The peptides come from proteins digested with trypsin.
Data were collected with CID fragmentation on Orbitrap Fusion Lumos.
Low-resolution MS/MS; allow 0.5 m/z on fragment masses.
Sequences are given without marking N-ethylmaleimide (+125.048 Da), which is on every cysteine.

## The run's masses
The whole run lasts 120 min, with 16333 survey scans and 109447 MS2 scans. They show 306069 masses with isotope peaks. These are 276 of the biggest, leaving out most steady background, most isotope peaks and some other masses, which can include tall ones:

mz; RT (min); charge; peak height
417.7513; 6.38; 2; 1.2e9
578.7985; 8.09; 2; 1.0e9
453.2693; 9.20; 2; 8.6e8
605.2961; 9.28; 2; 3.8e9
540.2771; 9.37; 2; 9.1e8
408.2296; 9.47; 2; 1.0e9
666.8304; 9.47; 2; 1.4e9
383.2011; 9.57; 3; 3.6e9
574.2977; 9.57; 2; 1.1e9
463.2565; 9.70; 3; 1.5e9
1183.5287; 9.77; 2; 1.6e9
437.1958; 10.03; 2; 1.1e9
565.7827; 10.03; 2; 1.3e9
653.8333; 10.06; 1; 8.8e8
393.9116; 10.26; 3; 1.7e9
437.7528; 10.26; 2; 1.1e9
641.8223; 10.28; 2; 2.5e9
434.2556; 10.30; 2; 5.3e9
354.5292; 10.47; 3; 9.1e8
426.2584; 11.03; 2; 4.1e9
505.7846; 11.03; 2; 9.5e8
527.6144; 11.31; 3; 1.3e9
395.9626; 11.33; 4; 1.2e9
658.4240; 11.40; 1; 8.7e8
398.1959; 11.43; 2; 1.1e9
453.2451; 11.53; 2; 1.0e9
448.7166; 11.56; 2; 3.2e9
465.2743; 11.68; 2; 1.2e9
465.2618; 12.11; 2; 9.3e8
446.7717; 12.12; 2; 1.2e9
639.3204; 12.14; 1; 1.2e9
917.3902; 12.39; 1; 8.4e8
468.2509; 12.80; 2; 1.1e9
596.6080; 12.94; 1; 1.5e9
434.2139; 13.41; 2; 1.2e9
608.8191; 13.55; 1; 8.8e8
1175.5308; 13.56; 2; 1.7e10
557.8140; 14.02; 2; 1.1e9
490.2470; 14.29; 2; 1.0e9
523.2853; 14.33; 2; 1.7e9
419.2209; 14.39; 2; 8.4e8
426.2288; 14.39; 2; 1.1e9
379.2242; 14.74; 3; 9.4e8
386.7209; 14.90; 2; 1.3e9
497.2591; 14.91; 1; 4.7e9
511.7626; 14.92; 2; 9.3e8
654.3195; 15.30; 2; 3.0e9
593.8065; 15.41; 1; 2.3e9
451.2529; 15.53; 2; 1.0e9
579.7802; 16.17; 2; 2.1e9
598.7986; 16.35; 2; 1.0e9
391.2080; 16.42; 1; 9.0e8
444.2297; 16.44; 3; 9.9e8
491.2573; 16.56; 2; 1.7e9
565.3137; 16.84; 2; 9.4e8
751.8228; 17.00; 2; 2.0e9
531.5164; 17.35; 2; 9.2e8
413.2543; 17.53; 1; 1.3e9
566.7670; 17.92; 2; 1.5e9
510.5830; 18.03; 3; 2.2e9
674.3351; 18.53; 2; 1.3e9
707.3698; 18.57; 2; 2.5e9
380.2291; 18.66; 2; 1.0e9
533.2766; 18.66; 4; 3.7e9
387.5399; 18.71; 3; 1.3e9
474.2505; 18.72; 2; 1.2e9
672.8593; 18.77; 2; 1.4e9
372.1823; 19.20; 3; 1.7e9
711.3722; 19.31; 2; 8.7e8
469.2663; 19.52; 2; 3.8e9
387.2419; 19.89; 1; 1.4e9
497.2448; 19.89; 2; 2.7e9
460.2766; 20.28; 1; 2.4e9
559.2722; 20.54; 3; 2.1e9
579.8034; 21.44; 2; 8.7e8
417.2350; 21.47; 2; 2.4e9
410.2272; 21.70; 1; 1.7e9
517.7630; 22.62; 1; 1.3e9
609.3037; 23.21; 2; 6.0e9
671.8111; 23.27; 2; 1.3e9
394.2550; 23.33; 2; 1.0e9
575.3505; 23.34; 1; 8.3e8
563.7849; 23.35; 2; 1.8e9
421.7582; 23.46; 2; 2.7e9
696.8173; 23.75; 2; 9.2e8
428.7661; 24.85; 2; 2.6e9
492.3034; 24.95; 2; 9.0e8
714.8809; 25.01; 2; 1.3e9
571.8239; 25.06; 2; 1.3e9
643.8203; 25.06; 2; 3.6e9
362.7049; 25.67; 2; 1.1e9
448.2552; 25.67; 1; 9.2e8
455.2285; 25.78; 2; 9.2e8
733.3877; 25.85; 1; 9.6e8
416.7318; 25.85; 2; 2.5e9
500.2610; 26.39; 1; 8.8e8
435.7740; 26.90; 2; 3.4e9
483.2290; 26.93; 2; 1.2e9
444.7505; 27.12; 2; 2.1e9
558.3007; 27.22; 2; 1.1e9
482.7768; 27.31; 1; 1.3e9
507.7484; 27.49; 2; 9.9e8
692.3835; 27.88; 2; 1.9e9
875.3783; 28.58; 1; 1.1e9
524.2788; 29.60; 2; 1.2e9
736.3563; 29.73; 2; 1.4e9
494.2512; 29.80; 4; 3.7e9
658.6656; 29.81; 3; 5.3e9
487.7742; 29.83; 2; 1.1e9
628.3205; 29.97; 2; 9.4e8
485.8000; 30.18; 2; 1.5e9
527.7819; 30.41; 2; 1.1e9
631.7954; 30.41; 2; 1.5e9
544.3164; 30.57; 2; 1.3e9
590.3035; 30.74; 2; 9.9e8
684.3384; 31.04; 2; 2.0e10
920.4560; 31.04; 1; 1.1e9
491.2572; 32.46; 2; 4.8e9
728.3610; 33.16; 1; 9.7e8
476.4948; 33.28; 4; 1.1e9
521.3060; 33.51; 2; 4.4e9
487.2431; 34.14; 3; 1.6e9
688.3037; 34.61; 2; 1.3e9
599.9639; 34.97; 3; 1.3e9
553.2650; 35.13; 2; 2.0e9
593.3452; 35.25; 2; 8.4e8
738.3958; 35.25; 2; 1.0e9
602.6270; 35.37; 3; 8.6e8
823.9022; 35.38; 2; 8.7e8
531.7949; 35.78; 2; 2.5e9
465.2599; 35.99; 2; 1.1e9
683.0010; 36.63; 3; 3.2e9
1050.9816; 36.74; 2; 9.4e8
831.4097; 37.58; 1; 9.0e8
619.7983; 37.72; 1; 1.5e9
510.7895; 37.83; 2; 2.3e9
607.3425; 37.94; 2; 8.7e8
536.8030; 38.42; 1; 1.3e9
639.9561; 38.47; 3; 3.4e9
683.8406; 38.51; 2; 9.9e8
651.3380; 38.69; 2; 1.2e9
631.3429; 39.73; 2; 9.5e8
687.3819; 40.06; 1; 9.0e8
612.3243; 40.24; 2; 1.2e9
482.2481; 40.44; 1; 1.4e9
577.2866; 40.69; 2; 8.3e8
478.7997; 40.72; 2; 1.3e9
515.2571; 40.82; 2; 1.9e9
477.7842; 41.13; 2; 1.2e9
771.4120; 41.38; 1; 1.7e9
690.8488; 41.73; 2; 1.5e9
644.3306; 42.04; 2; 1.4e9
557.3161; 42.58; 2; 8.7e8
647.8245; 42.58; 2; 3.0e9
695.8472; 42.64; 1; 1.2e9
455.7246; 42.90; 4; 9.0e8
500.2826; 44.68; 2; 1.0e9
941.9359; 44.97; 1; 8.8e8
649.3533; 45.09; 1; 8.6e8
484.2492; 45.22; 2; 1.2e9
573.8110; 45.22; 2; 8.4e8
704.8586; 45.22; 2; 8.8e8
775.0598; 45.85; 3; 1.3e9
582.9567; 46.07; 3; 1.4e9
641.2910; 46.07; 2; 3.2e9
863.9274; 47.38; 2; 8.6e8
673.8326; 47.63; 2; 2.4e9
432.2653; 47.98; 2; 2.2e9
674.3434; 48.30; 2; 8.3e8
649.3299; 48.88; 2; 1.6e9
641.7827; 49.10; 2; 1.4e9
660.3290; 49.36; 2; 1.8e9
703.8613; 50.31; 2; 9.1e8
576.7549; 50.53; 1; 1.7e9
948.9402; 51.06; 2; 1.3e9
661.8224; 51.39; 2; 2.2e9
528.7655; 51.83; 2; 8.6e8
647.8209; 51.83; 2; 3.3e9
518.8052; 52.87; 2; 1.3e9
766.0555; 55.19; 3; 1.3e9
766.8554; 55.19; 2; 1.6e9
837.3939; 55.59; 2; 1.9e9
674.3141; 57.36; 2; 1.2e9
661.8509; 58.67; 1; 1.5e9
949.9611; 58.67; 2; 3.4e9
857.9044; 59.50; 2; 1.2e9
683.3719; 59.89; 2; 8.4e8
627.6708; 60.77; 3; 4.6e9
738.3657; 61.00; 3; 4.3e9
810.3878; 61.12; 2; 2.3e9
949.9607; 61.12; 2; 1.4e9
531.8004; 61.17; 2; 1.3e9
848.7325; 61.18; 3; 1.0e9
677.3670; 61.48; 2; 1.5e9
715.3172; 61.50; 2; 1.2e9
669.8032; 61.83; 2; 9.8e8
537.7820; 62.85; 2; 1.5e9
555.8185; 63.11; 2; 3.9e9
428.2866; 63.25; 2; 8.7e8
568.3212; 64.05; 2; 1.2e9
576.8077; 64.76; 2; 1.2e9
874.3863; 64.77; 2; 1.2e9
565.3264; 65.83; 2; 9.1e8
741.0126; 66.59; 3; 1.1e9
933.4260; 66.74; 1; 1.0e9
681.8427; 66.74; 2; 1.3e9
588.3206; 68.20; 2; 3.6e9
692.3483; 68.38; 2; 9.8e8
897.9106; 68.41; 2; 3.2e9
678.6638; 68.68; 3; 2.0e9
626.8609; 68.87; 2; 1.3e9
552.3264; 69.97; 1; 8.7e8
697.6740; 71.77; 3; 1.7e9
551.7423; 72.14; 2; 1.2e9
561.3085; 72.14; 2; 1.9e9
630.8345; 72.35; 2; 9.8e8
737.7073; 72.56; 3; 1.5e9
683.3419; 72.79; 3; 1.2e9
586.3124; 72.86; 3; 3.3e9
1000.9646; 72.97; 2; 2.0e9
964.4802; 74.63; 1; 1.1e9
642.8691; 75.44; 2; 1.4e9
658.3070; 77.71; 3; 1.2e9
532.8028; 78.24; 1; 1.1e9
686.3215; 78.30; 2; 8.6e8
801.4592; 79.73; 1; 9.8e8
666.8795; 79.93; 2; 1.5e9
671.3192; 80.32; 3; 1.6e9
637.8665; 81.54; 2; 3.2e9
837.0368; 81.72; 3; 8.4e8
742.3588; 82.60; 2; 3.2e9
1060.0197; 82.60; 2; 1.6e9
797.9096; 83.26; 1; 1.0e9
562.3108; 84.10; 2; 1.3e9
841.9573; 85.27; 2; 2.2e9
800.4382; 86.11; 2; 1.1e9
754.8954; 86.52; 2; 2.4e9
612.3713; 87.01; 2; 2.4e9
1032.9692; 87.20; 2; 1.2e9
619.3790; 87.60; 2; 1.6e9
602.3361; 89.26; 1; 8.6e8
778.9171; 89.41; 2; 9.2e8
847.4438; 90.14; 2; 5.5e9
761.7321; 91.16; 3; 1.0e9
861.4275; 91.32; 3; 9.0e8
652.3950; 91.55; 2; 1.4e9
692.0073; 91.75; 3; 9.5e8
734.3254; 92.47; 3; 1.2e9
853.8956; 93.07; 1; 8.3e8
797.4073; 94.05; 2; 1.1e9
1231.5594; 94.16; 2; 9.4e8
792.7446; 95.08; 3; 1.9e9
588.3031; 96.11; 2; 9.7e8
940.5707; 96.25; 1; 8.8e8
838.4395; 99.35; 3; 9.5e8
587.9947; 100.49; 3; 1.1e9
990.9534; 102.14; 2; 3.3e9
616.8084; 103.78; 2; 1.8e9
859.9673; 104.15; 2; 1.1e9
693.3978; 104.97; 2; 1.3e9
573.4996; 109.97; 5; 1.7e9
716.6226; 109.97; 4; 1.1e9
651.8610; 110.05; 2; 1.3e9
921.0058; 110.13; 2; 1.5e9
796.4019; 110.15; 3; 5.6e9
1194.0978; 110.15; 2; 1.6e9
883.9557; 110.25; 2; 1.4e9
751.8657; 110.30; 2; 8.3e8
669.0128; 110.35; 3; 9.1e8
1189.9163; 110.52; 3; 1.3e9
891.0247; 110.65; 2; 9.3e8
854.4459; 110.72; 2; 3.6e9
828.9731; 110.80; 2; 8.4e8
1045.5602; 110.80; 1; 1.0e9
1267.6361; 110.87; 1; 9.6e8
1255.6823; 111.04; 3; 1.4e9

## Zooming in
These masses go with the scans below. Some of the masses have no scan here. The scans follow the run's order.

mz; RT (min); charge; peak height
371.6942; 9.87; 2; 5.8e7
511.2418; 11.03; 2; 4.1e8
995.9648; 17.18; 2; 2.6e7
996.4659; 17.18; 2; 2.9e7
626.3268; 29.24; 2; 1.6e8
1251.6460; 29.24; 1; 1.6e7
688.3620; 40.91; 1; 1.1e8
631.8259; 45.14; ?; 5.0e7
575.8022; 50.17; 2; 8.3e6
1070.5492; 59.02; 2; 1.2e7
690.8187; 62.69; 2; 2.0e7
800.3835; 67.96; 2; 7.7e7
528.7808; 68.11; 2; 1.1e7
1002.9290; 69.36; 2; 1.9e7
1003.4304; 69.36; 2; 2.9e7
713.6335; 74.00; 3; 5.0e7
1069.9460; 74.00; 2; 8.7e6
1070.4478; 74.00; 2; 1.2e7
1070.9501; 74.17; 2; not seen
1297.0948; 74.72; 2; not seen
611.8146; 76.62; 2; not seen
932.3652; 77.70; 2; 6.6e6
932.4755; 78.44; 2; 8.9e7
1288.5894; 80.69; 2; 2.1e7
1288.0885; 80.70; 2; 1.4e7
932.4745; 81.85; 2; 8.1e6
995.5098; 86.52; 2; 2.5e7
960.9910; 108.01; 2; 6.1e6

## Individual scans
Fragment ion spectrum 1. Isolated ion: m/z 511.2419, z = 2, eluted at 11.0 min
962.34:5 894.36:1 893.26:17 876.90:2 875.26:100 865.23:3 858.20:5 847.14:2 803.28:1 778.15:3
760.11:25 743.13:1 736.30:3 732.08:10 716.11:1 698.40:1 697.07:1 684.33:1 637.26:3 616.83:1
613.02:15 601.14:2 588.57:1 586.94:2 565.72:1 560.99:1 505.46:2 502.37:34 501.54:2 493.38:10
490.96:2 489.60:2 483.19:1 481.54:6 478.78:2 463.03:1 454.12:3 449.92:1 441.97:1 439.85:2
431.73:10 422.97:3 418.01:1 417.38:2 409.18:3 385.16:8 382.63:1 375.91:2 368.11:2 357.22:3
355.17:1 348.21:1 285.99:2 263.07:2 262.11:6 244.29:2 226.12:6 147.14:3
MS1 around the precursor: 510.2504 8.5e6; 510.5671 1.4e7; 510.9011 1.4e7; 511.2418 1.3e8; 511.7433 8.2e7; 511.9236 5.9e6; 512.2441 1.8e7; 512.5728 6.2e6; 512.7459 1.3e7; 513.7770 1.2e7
Interpretation: REVCFDK
ID confidence: very strong
Fragment matches: b6 at 875.26 | p-H2O²⁺ at 502.37 | b5 at 760.11 | b4 at 613.02 | b3 at 385.16 | y2 at 262.11 | b6-NH3 at 858.20 | y4 at 637.26 | y5 at 736.30 | y3 at 409.18 | y1 at 147.14 | a3 at 357.22 | y6 at 865.23 | b3-NH3 at 368.11 | b2 at 285.99

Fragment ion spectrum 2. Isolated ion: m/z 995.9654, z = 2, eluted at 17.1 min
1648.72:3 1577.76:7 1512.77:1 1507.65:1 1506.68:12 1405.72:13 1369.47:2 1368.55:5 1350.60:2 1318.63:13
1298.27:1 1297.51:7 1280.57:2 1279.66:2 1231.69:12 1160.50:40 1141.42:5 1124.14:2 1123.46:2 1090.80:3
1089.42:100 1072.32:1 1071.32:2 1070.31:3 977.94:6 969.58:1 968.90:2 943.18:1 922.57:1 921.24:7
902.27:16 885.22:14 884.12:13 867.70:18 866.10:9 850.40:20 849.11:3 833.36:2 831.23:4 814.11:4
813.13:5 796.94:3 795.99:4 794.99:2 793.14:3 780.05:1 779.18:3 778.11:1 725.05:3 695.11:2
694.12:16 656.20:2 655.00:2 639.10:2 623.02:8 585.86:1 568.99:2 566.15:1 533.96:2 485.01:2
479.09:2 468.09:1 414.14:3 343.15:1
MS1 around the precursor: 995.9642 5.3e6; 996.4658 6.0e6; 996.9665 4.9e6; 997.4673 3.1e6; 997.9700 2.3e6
Interpretation: NNNAATSSAAPAAGVAGSSNMK
ID confidence: very strong
Fragment matches: y12 at 1089.42 | y13 at 1160.50 | y9 at 850.40 | b10 at 902.27 | y7 at 694.12 | b10-NH3 at 885.22 | y16 at 1405.72 | y15 at 1318.63 | b10-H2O at 884.12 | y17 at 1506.68 | y14 at 1231.69 | y6 at 623.02 | y10 at 921.24 | y18 at 1577.76 | b15 at 1297.51 | b9-H2O at 813.13 | b13 at 1141.42 | b16 at 1368.55 | b9 at 831.23 | b12 at 1070.31 | y19 at 1648.72 | b4 at 414.14 | y8 at 793.14 | b16+i at 1369.47 | y4 at 479.09 | b7-H2O at 655.00 | b13-H2O at 1123.46 | y7+i at 695.11 | y5 at 566.15 | y17+i at 1507.65

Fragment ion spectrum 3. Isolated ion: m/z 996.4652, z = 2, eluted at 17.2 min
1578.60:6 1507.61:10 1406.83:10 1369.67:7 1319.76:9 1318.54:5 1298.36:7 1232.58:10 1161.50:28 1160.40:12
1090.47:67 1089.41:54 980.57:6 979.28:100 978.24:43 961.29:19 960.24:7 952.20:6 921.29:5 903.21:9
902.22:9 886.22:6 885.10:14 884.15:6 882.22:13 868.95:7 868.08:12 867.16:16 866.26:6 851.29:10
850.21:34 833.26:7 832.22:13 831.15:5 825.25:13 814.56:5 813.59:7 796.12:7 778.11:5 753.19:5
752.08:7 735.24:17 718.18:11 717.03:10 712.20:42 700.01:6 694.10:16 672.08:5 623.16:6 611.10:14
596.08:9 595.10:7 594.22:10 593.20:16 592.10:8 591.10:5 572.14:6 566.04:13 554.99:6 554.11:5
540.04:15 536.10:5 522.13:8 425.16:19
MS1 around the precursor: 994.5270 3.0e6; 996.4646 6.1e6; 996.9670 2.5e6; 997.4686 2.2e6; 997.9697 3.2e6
Interpretation: NNNAATSSAAPAAGVAGSSNMK picked at isotope +1
ID confidence: weak
Next best: N[Deamidated]NNAATSSAAPAAGVAGSSNMK (very weak); NNN[Deamidated]AATSSAAPAAGVAGSSNMK (very weak); NN[Deamidated]NAATSSAAPAAGVAGSSNMK (very weak)
Fragment matches for the leading candidate: y12 at 1089.41 | y9 at 850.21 | y7 at 694.10 | b10-NH3 at 885.10 | y9-H2O at 832.22 | y19²⁺ at 825.25 | y5 at 566.04 | y20²⁺ at 882.22 | y13 at 1160.40 | y9+i at 851.29 | b10 at 902.22 | y6 at 623.16 | b10-NH3+i at 886.22 | b10-H2O at 884.15 | y15 at 1318.54 | b9 at 831.15 | y10 at 921.29

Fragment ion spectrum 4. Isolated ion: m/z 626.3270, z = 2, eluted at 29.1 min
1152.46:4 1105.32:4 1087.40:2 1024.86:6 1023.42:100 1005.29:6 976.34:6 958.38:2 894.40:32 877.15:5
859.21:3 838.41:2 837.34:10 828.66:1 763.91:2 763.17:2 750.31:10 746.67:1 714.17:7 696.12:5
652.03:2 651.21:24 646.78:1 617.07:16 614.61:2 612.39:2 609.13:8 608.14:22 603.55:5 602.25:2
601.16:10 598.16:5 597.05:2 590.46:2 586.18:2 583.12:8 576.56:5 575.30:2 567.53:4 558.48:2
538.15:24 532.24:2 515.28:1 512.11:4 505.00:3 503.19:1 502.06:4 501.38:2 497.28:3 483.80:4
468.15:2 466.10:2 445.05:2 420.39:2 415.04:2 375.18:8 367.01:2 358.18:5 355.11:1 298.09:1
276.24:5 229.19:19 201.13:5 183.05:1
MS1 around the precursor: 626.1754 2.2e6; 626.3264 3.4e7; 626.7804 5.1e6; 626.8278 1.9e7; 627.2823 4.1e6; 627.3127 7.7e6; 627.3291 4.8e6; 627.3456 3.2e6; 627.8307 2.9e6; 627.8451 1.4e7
Interpretation: VEEGSVIYVEK
ID confidence: very strong
Fragment matches: y9 at 1023.42 | y8 at 894.40 | y5 at 651.21 | y4 at 538.15 | b2 at 229.19 | p-H2O²⁺ at 617.07 | y6 at 750.31 | b6 at 601.16 | y7 at 837.34 | b6-H2O at 583.12 | y3 at 375.18 | b7 at 714.17 | b9 at 976.34 | a2 at 201.13 | y9²⁺ at 512.11 | b5 at 502.06 | y10 at 1152.46 | b10 at 1105.32 | b8-H2O at 859.21 | y5+i at 652.03 | y7+i at 838.41 | b6+i at 602.25 | b9-H2O at 958.38 | b5+i at 503.19

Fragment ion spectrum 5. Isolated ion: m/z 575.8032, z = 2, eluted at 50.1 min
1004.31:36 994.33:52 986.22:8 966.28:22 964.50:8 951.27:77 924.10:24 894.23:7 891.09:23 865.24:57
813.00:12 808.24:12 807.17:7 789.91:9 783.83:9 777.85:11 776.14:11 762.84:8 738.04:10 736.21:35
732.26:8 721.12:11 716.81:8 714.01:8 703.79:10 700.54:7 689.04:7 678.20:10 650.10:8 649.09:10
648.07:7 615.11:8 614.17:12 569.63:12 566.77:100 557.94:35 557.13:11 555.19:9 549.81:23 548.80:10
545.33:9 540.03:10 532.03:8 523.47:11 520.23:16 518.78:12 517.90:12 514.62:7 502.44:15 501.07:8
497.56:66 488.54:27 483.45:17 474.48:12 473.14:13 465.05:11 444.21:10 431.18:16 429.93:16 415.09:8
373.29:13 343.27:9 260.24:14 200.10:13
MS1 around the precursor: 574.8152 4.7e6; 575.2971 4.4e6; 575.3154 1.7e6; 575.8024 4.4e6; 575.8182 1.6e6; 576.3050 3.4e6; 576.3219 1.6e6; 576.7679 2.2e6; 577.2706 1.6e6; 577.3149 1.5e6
Interpretation: GVEESEFILK
ID confidence: very strong
Fragment matches: p-H2O²⁺ at 566.77 | y8²⁺ at 497.56 | y7 at 865.24 | y8 at 994.33 | b9 at 1004.31 | y6 at 736.21 | b8 at 891.09 | y4 at 520.23 | y2 at 260.24 | y3 at 373.29 | y5 at 649.09 | b9-H2O at 986.22 | b4 at 415.09

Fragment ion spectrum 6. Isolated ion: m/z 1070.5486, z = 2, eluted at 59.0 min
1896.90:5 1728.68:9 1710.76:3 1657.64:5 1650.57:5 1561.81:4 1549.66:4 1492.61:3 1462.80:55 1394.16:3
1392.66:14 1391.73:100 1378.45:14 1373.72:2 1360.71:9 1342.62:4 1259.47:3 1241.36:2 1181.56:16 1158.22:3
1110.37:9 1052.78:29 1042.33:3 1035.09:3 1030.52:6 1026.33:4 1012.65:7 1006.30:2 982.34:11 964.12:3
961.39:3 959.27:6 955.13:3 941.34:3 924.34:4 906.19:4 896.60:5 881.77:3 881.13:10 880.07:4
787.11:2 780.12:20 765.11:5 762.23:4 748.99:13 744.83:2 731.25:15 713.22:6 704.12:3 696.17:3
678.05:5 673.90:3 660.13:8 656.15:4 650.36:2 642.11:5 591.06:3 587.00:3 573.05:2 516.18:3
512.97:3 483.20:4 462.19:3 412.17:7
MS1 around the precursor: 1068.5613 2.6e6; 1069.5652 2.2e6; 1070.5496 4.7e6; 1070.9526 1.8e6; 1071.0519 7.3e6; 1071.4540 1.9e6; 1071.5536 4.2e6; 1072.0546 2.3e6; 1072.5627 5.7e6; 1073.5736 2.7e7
Interpretation: AFESGSVAPIAQTTPEAAPAPK
ID confidence: very strong
Fragment matches: y14 at 1391.73 | y15 at 1462.80 | y8 at 780.12 | y12 at 1181.56 | b8-H2O at 731.25 | y14+i at 1392.66 | b8 at 748.99 | y10 at 982.34 | y9 at 881.13 | y11 at 1110.37 | b18 at 1728.68 | b14 at 1360.71 | b7-H2O at 660.13 | y4 at 412.17 | b10 at 959.27 | b11 at 1030.52 | b17 at 1657.64 | b20 at 1896.90 | b7 at 678.05 | y16 at 1561.81 | b14-H2O at 1342.62 | y8-H2O at 762.23 | y5 at 483.20 | b10-H2O at 941.34 | y21²⁺ at 1035.09 | y20²⁺ at 961.39 | b18-H2O at 1710.76 | b13 at 1259.47 | y14-H2O at 1373.72 | a7 at 650.36 | b13-H2O at 1241.36

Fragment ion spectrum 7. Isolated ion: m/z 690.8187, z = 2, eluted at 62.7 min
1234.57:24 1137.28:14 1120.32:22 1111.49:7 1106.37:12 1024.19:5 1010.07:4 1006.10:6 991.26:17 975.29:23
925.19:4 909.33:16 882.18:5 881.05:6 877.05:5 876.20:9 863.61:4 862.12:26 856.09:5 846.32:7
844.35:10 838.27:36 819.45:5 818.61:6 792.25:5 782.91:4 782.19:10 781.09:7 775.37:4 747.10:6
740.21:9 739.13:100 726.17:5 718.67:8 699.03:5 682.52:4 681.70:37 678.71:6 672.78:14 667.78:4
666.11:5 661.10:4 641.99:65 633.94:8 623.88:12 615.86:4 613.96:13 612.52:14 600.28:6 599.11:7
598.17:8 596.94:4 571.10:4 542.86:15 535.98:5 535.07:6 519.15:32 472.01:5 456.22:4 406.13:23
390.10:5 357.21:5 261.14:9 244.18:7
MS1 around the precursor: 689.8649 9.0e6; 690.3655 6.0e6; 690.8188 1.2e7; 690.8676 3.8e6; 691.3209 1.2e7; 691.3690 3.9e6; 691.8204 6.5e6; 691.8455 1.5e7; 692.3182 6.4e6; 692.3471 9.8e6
Interpretation: MEEDGTFDVLPK
ID confidence: very strong
Fragment matches: p-H2O²⁺ at 681.70 | b11 at 1234.57 | y10 at 1120.32 | y9 at 991.26 | b10 at 1137.28 | a7 at 782.19 | y8 at 876.20 | b2 at 261.14 | y2 at 244.18 | b9-H2O at 1006.10 | b9 at 1024.19 | b7-H2O at 792.25 | y3 at 357.21 | y8+i at 877.05 | b3 at 390.10 | y5 at 571.10 | y4 at 456.22 | b8 at 925.19

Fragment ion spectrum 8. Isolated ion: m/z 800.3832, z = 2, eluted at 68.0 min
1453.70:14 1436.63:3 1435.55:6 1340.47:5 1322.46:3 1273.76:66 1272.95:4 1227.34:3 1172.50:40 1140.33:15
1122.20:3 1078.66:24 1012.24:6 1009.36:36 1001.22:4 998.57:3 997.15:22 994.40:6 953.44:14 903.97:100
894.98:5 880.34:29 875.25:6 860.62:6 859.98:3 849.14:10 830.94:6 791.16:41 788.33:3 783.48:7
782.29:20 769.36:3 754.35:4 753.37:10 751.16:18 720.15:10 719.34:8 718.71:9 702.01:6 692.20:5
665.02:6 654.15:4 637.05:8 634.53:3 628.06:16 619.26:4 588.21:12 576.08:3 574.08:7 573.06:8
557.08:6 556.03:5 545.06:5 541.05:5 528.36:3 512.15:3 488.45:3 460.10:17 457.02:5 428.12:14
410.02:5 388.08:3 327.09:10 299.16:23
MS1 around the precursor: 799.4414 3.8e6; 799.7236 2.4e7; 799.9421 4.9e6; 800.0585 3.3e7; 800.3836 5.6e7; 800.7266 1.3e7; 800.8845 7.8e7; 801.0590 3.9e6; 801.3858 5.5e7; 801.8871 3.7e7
Interpretation: YYTYEEYQSLIK
ID confidence: very strong
Fragment matches: y10 at 1273.76 | p-H2O²⁺ at 791.16 | y9 at 1172.50 | y8 at 1009.36 | y7 at 880.34 | a2 at 299.16 | y6 at 751.16 | y4 at 460.10 | b8 at 1140.33 | b11 at 1453.70 | b3 at 428.12 | y5 at 588.21 | b2 at 327.09 | b5 at 720.15 | b6 at 849.14 | y11²⁺ at 718.71 | y10²⁺ at 637.05 | b4-H2O at 573.06 | b5-H2O at 702.01 | b11-H2O at 1435.55 | b7 at 1012.24 | b7-H2O at 994.40 | a5 at 692.20 | b3-H2O at 410.02 | b10 at 1340.47 | b10-H2O at 1322.46 | b8-H2O at 1122.20 | b9 at 1227.34

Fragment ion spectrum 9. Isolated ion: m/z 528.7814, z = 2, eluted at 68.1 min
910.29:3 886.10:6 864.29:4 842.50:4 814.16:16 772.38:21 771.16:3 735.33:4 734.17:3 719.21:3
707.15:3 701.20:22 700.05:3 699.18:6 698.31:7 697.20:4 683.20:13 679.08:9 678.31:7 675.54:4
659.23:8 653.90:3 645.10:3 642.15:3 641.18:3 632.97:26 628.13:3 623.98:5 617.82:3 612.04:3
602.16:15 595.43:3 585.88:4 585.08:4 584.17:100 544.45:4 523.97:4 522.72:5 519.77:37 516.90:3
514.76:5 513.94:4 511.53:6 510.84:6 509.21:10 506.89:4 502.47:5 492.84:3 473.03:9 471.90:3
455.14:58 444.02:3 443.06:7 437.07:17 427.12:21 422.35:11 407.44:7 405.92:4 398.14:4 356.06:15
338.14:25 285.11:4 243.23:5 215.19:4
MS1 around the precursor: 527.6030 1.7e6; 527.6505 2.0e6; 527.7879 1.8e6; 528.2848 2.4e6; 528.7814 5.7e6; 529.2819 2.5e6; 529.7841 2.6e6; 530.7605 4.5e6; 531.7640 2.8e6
Interpretation: EIMVFVYR
ID confidence: moderate
Fragment matches: y4 at 584.17 | b4-H2O at 455.14 | p-H2O²⁺ at 519.77 | y2 at 338.14 | b6-H2O at 701.20 | y3 at 437.07 | y6 at 814.16 | b3-H2O at 356.06 | b5-H2O at 602.16 | y5 at 683.20 | b4 at 473.03 | y4+i at 585.08 | b7-H2O at 864.29 | b6 at 719.21 | y7-NH3 at 910.29

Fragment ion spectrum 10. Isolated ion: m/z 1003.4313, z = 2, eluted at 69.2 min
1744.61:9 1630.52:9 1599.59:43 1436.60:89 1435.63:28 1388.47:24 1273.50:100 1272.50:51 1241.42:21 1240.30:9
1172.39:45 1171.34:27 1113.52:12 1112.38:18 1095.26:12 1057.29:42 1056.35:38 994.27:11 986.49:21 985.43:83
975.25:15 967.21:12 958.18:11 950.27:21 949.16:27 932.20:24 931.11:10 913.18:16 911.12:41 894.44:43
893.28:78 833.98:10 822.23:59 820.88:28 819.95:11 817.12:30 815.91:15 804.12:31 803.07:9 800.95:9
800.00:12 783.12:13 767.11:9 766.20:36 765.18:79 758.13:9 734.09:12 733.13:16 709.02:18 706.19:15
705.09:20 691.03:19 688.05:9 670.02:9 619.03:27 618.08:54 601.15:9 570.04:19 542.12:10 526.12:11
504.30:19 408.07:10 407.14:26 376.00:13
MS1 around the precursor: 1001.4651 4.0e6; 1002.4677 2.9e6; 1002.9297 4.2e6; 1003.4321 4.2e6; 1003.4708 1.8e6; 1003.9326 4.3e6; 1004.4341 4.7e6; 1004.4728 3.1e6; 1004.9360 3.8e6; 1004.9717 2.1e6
Interpretation: YGWYYTDYQ[Deamidated]FNQNSR
ID confidence: moderate
Next best: YGWYYTDYQFNQNSR picked at isotope +1 (very weak)
Fragment matches for the leading candidate: y10 at 1273.50 | y11 at 1436.60 | y6 at 765.18 | y13²⁺ at 893.28 | y5 at 618.08 | y9 at 1172.39 | y12 at 1599.59 | y8 at 1057.29 | y6+i at 766.20 | b7 at 949.16 | y5+i at 619.03 | b3 at 407.14 | b10 at 1388.47 | b9 at 1241.42 | b7+i at 950.27 | a5 at 705.09 | y4 at 504.30 | b4 at 570.04 | b8 at 1112.38 | b5 at 733.13 | y3 at 376.00 | b8+i at 1113.52 | p-H2O²⁺ at 994.27 | a4 at 542.12 | b13 at 1744.61 | y5-NH3 at 601.15 | b12 at 1630.52

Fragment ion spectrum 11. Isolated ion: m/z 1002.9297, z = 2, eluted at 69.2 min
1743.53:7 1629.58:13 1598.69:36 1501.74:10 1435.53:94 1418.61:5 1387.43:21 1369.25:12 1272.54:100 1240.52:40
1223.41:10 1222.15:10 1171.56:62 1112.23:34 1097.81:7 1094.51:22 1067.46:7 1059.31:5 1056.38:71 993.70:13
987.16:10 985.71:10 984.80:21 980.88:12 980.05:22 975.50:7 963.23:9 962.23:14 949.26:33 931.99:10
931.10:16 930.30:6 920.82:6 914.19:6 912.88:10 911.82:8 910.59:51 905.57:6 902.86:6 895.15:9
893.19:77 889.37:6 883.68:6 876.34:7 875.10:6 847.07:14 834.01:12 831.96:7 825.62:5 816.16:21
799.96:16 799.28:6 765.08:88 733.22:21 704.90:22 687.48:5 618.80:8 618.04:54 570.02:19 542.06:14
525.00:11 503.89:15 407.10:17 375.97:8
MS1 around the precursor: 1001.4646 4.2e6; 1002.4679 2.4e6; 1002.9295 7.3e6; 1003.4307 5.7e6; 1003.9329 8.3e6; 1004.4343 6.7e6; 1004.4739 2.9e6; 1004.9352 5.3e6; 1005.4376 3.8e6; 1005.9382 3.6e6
Interpretation: YGWYYTDYQFNQNSR
ID confidence: very strong
Fragment matches: y10 at 1272.54 | y11 at 1435.53 | y6 at 765.08 | y7 at 893.19 | y8 at 1056.38 | y9 at 1171.56 | y5 at 618.04 | b9 at 1240.52 | y12 at 1598.69 | b8 at 1112.23 | b7 at 949.26 | b8-H2O at 1094.51 | b10 at 1387.43 | b6-H2O at 816.16 | b5 at 733.22 | b4 at 570.02 | b3 at 407.10 | y12²⁺ at 799.96 | y4 at 503.89 | a4 at 542.06 | p-H2O²⁺ at 993.70 | b12 at 1629.58 | b6 at 834.01 | b11 at 1501.74 | b9-NH3 at 1223.41 | y3 at 375.97 | y7-NH3 at 876.34 | b13 at 1743.53 | y13-H2O²⁺ at 883.68 | y11-NH3 at 1418.61

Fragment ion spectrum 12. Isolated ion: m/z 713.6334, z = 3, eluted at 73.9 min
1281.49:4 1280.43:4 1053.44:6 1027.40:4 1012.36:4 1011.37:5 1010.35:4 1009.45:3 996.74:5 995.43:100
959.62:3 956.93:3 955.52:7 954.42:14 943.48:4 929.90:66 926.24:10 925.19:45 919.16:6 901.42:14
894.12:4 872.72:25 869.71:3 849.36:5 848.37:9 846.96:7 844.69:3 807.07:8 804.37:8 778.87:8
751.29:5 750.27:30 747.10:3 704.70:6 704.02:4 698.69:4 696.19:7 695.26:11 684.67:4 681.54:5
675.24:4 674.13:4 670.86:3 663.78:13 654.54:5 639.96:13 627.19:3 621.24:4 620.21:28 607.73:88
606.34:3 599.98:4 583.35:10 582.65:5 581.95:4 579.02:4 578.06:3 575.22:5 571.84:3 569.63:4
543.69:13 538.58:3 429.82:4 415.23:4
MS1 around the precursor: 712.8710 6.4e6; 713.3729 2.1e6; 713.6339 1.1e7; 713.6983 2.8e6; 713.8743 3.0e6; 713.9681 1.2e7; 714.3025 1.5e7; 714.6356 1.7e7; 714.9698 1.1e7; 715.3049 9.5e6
Interpretation: KEDKPEMPMGAPGMGGMGGMM
ID confidence: very strong
Fragment matches: b20²⁺ at 995.43 | b11²⁺ at 607.73 | b19²⁺ at 929.90 | y10 at 925.19 | b14²⁺ at 750.27 | b17²⁺ at 872.72 | b18²⁺ at 901.42 | b9²⁺ at 543.69 | y6 at 583.35 | y10+i at 926.24 | b15²⁺ at 778.87 | y12 at 1053.44

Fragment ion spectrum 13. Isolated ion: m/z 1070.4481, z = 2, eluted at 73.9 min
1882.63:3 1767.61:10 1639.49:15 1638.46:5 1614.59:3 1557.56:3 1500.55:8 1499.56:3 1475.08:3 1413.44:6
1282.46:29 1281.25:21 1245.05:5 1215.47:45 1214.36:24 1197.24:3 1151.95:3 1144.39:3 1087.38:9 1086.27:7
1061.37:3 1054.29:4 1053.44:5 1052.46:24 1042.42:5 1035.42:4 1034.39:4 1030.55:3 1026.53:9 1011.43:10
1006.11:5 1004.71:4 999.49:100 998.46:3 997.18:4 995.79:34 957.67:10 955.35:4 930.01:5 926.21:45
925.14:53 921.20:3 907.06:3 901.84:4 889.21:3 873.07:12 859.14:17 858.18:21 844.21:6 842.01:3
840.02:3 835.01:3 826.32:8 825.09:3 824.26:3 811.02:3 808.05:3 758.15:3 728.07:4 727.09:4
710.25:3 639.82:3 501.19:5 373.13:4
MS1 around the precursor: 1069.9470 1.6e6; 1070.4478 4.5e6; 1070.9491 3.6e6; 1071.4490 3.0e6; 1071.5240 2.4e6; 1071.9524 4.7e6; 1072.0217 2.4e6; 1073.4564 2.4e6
Interpretation: KEDKPEMPMGAPGMGGMGGMM picked at isotope +1
ID confidence: very strong
Fragment matches: y10 at 925.14 | b20²⁺ at 995.79 | b11 at 1214.36 | b7 at 858.18 | y14 at 1281.25 | b17²⁺ at 873.07 | b9 at 1086.27 | b4 at 501.19 | y17 at 1638.46 | b6 at 727.09 | b3 at 373.13 | b8 at 955.35 | b14 at 1499.56 | b6-NH3 at 710.25

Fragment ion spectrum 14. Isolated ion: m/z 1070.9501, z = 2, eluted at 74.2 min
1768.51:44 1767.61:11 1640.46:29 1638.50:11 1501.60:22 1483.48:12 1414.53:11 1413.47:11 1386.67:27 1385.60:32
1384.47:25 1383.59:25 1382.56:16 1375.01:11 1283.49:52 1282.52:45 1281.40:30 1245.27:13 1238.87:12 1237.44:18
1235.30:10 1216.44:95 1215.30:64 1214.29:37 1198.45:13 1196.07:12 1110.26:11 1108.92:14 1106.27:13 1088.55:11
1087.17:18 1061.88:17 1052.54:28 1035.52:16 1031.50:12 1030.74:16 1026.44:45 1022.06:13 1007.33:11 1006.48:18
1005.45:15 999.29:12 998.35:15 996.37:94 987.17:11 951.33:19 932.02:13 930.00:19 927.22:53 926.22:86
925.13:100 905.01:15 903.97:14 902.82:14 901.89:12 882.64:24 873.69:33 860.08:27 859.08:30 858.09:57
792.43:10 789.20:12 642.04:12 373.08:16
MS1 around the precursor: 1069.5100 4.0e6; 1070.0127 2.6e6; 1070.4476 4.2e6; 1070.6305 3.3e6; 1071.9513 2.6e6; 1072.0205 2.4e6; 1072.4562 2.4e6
Interpretation: KEDKPEMPMGAPGMGGMGGMM picked at isotope +2
ID confidence: strong
Fragment matches: y10 at 925.13 | y11 at 996.37 | b7 at 858.09 | b11 at 1214.29 | y14 at 1281.40 | b7+i at 859.08 | b19²⁺ at 930.00 | b3 at 373.08 | y17 at 1638.50

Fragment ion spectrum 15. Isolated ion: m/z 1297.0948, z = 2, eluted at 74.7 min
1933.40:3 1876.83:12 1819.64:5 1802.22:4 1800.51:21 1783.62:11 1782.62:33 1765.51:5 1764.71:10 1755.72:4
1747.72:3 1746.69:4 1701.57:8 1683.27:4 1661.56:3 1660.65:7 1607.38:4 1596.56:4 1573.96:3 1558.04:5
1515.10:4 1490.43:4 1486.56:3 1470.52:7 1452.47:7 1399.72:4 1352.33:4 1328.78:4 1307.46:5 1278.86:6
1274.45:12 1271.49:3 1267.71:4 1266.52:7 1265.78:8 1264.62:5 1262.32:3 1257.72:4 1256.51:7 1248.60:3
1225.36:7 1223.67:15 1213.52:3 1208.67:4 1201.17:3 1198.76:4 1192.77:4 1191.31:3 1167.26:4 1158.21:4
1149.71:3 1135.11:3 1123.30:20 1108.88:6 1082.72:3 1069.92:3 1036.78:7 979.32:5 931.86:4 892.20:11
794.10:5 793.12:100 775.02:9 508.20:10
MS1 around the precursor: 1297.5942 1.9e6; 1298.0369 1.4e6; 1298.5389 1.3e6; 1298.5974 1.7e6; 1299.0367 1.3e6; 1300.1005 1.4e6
Interpretation: EM[Oxidation]VAN[Deamidated]ATGCSSIYSGSVPSTPYTK picked at isotope +1
ID confidence: weak
Next best: EM[Oxidation]VANATGCSSIYSGSVPSTPYTK picked at isotope +2 (very weak)
Fragment matches for the leading candidate: y7 at 793.12 | b17-NH3 at 1782.62 | y11 at 1123.30 | b17-NH3+i at 1783.62 | y8 at 892.20 | y4 at 508.20 | y7-H2O at 775.02 | b13-NH3 at 1452.47 | y21²⁺ at 1108.88 | y7+i at 794.10 | y9 at 979.32 | y14 at 1486.56

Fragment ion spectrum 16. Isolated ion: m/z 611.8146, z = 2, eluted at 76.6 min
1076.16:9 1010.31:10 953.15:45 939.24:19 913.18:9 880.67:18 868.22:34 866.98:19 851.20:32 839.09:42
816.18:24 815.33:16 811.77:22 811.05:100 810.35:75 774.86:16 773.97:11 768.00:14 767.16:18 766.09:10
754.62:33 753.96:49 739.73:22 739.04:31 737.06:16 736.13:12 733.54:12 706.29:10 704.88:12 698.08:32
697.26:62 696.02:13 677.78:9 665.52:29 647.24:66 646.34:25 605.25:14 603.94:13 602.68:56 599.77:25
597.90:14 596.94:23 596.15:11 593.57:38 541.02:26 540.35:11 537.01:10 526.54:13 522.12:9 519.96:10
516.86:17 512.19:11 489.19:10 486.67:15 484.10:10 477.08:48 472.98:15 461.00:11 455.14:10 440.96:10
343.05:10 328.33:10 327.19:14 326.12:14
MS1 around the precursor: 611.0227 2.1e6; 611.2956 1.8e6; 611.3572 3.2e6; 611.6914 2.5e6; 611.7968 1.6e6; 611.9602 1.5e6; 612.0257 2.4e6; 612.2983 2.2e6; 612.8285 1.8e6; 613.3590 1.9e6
Interpretation: not identified

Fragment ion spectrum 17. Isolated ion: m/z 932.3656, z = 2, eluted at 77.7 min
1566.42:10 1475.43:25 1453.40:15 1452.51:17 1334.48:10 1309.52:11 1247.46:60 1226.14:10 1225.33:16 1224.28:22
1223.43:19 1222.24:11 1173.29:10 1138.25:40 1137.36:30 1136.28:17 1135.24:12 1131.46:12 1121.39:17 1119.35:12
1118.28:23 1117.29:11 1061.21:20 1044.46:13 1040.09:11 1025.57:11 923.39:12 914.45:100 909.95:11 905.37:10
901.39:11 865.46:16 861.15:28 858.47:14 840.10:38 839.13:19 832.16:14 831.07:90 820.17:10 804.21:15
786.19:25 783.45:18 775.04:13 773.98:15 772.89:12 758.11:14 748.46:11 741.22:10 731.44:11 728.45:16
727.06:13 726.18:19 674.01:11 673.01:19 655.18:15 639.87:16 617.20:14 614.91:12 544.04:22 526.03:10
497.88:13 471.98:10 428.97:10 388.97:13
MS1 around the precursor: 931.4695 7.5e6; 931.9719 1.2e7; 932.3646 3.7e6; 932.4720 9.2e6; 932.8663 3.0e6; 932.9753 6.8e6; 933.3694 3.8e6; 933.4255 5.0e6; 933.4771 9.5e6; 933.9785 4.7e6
Interpretation: AMWCGEEACEDEIK
ID confidence: very strong
Fragment matches: y12²⁺ at 831.07 | y10 at 1247.46 | y6 at 861.15 | y11 or b11 at 1475.43 | y8 at 1061.21 | b4 at 617.20 | b3 or y3 at 388.97 | p-H2O²⁺ at 923.39

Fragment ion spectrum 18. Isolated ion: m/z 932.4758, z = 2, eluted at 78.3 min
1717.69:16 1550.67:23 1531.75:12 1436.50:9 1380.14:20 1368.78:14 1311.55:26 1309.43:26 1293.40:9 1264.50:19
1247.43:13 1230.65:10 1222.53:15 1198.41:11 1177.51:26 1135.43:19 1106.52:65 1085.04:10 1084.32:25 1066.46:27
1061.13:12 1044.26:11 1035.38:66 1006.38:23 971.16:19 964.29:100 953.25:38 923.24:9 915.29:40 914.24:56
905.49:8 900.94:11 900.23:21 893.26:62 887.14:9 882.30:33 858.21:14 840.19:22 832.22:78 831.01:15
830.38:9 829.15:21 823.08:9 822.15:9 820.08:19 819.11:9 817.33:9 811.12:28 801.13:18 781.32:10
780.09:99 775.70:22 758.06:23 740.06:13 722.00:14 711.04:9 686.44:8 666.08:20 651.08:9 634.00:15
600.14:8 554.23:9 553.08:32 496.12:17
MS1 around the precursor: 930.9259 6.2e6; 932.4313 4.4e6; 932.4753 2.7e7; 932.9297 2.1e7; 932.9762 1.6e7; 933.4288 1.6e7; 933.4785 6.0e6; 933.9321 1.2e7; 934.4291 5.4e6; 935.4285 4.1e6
Interpretation: SIIGGGDSAAAAINLGYADK
ID confidence: very strong
Fragment matches: y9 at 964.29 | y7 at 780.09 | y18²⁺ at 832.22 | y10 at 1035.38 | y11 at 1106.52 | y8 at 893.26 | b12-H2O at 953.25 | b11-H2O at 882.30 | y5 at 553.08 | b10-H2O at 811.12 | b13-H2O at 1066.46 | y12 at 1177.51 | b15 at 1311.55 | b13 at 1084.32 | b9 at 758.06 | y17 at 1550.67 | y17²⁺ at 775.70 | b10 at 829.15 | b11 at 900.23 | y6 at 666.08 | y13 at 1264.50 | b12 at 971.16 | y4 at 496.12 | b19 at 1717.69 | y13-NH3 at 1247.43 | b9-H2O at 740.06 | b17 at 1531.75 | b14 at 1198.41 | y5+i at 554.23 | p-H2O²⁺ at 923.24 | y15 at 1436.50 | b15-H2O at 1293.40 | b7 at 600.14

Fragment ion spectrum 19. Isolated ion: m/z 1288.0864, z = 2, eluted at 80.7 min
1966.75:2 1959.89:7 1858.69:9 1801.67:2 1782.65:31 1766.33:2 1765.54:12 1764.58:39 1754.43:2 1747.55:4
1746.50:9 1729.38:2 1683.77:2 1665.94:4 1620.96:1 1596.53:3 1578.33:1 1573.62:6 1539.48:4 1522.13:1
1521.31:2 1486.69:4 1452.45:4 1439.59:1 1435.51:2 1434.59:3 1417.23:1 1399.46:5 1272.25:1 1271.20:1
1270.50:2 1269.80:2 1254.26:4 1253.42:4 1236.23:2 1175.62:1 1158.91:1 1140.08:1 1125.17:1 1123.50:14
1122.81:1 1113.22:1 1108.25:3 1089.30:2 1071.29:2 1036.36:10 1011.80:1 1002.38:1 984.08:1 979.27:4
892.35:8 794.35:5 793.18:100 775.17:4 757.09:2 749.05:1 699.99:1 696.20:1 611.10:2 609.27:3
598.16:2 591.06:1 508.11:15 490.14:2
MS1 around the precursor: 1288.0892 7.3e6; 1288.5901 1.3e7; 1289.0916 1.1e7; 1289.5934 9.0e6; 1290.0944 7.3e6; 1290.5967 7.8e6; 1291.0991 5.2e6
Interpretation: EMVANATGCSSIYSGSVPSTPYTK
ID confidence: very strong
Fragment matches: y7 at 793.18 | b17-H2O at 1764.58 | b17 at 1782.65 | y4 at 508.11 | y11 at 1123.50 | b17-H2O+i at 1765.54 | y10 at 1036.36 | y17 at 1858.69 | y8 at 892.35 | y18 at 1959.89 | y15 at 1573.62 | y7+i at 794.35 | y13 at 1399.46 | y14 at 1486.69 | y9 at 979.27 | b14 at 1539.48 | b13 at 1452.45 | y7-H2O at 775.17 | b13-H2O at 1434.59 | y21²⁺ at 1108.25 | b15 at 1596.53 | y5 at 609.27 | b8-NH3 at 757.09 | b19 at 1966.75 | y16 at 1801.67 | b6-H2O at 598.16 | b10-H2O at 1071.29 | b10 at 1089.30 | y6 at 696.20

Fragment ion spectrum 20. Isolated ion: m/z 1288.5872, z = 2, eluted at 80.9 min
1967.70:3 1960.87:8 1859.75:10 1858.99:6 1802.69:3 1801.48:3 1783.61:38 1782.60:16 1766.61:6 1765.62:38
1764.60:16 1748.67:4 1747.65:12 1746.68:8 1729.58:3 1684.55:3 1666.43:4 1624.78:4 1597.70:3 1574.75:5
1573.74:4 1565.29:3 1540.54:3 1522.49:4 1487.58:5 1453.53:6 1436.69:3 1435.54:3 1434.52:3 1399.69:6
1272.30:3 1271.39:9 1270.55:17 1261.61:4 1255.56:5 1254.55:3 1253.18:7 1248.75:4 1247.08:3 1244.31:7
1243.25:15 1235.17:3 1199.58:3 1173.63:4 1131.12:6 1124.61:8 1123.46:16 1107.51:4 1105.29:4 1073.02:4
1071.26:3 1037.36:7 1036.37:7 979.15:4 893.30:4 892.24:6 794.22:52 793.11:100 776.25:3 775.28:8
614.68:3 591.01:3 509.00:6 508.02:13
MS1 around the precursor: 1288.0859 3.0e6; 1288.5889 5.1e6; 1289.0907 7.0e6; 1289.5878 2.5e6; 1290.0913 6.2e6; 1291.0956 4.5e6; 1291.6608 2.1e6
Against scan 19, this peptide measures about 1.00 Da heavier. The peaks in common include scan 19's y4, y7, y8, y10, y11, y13 and y15.
Interpretation: EMVAN[Deamidated]ATGCSSIYSGSVPSTPYTK
ID confidence: weak
Next best: EMVANATGCSSIYSGSVPSTPYTK picked at isotope +1 (very weak)
Fragment matches for the leading candidate: y7 at 793.11 | y7+i at 794.22 | b17 at 1783.61 | b17-H2O at 1765.62 | y11 at 1123.46 | y4 at 508.02 | y11+i at 1124.61 | y10 at 1036.37 | y8 at 892.24 | y13 at 1399.69 | b13 at 1453.53 | y15+i at 1574.75 | y11-H2O at 1105.29 | y15 at 1573.74 | b14-H2O at 1522.49 | b16-H2O at 1666.43 | b15 at 1597.70 | b16 at 1684.55 | b14 at 1540.54 | b19 at 1967.70

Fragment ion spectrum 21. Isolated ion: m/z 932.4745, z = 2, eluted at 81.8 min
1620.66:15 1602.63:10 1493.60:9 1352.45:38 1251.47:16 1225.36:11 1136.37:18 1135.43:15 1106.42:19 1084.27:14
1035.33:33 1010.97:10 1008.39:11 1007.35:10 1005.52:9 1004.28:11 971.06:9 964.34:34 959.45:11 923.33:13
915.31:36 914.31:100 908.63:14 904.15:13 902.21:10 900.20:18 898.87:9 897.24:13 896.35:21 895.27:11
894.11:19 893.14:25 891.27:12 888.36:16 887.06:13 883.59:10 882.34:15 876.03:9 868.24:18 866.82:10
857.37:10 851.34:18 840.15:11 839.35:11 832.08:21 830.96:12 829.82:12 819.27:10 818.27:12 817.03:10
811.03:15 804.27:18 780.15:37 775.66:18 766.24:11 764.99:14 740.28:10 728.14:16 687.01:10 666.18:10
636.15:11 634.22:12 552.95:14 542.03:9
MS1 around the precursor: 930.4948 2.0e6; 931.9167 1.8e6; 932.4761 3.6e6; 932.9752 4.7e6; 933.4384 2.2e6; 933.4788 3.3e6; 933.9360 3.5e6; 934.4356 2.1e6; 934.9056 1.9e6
The same precursor as scan 18, but 3 min later. The peaks in common include scan 18's y5, y6, y7, y8, y9, y10, y11 and y17²⁺.
Interpretation: SIIGGGDSAAAAINLGYADK
ID confidence: very strong
Fragment matches: y7 at 780.15 | y9 at 964.34 | y10 at 1035.33 | y8 at 893.14 | y11 at 1106.42 | y17²⁺ at 775.66 | b11 at 900.20 | y5 at 552.95 | b13 at 1084.27 | p-H2O²⁺ at 923.33 | b18 at 1602.63 | b8 at 687.01 | y6 at 666.18 | y16 at 1493.60

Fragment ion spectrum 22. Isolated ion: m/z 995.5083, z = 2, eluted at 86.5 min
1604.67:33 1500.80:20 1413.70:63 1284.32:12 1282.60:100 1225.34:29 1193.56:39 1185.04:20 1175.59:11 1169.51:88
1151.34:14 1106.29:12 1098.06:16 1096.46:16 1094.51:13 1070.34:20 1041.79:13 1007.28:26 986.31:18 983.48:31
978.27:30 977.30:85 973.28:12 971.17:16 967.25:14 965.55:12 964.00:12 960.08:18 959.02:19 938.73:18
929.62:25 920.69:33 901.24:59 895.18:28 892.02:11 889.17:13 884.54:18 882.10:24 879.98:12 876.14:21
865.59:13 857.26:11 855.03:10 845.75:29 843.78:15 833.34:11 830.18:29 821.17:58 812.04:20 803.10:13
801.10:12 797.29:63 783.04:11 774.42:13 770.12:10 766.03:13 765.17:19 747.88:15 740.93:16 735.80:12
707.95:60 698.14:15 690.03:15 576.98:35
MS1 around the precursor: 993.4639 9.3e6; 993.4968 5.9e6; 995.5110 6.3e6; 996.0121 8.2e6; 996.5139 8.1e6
Interpretation: LSGKPTNVSVSVIMSEGDGI
ID confidence: very strong
Fragment matches: b13 at 1282.60 | b12 at 1169.51 | b14 at 1413.70 | b8 at 797.29 | y7 at 707.95 | b18²⁺ at 901.24 | y8 at 821.17 | y12 at 1193.56 | y6 at 576.98 | y16 at 1604.67 | b10 at 983.48 | y10 at 1007.28 | b15 at 1500.80 | b11 at 1070.34 | p-H2O²⁺ at 986.31 | b9 at 884.54 | b7 at 698.14 | y11 at 1106.29 | b10-H2O at 965.55

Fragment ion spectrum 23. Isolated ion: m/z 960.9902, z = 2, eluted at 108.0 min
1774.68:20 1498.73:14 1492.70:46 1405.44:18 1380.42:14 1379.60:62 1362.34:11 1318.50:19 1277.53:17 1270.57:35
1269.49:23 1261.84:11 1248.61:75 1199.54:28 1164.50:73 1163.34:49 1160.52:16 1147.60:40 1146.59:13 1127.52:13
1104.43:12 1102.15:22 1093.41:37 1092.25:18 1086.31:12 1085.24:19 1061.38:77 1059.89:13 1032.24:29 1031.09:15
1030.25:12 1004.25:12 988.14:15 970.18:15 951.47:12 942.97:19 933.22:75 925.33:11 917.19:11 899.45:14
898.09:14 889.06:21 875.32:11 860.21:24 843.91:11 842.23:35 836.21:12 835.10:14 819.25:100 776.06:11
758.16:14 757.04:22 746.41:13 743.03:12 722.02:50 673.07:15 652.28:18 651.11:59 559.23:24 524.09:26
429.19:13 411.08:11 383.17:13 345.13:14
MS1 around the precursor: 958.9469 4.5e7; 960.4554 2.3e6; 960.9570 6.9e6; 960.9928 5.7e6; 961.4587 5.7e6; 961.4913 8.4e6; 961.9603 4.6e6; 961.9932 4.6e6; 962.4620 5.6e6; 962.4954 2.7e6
Interpretation: EEGIIMTDVNPYTLGIR
ID confidence: very strong
Fragment matches: y7 at 819.25 | y8 at 933.22 | y11 at 1248.61 | y12 at 1379.60 | y6 at 722.02 | y13 at 1492.70 | y10 at 1147.60 | y9 at 1032.24 | b11 at 1199.54 | b5-H2O at 524.09 | y5 at 559.23 | b8 at 889.06 | y16-NH3 at 1774.68 | b10-NH3 at 1085.24 | b6 at 673.07 | b9 at 988.14 | b9-H2O at 970.18 | y3 at 345.13 | y12+i at 1380.42 | b4 at 429.19 | b10-NH3+i at 1086.31 | b12 at 1362.34 | b4-H2O at 411.08

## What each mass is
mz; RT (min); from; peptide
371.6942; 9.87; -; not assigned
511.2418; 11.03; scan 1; REVCFDK
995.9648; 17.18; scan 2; NNNAATSSAAPAAGVAGSSNMK
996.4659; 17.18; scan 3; NNNAATSSAAPAAGVAGSSNMK picked at isotope +1 (uncertain)
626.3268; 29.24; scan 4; VEEGSVIYVEK
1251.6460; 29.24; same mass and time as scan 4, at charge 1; VEEGSVIYVEK
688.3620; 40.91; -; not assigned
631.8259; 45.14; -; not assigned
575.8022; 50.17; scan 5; GVEESEFILK
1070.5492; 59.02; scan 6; AFESGSVAPIAQTTPEAAPAPK
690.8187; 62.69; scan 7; MEEDGTFDVLPK
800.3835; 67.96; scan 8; YYTYEEYQSLIK
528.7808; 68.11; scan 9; EIMVFVYR (uncertain)
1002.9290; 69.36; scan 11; YGWYYTDYQFNQNSR
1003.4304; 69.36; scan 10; YGWYYTDYQ[Deamidated]FNQNSR (uncertain)
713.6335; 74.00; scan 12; KEDKPEMPMGAPGMGGMGGMM
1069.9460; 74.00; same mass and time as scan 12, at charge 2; KEDKPEMPMGAPGMGGMGGMM
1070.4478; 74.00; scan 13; KEDKPEMPMGAPGMGGMGGMM picked at isotope +1
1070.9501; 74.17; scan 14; KEDKPEMPMGAPGMGGMGGMM picked at isotope +2
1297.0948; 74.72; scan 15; EM[Oxidation]VAN[Deamidated]ATGCSSIYSGSVPSTPYTK picked at isotope +1 (uncertain)
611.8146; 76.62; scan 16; not assigned
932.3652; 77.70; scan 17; AMWCGEEACEDEIK
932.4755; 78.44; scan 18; SIIGGGDSAAAAINLGYADK
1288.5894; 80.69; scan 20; EMVAN[Deamidated]ATGCSSIYSGSVPSTPYTK (uncertain)
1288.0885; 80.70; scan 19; EMVANATGCSSIYSGSVPSTPYTK
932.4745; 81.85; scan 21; SIIGGGDSAAAAINLGYADK
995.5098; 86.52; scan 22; LSGKPTNVSVSVIMSEGDGI
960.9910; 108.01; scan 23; EEGIIMTDVNPYTLGIR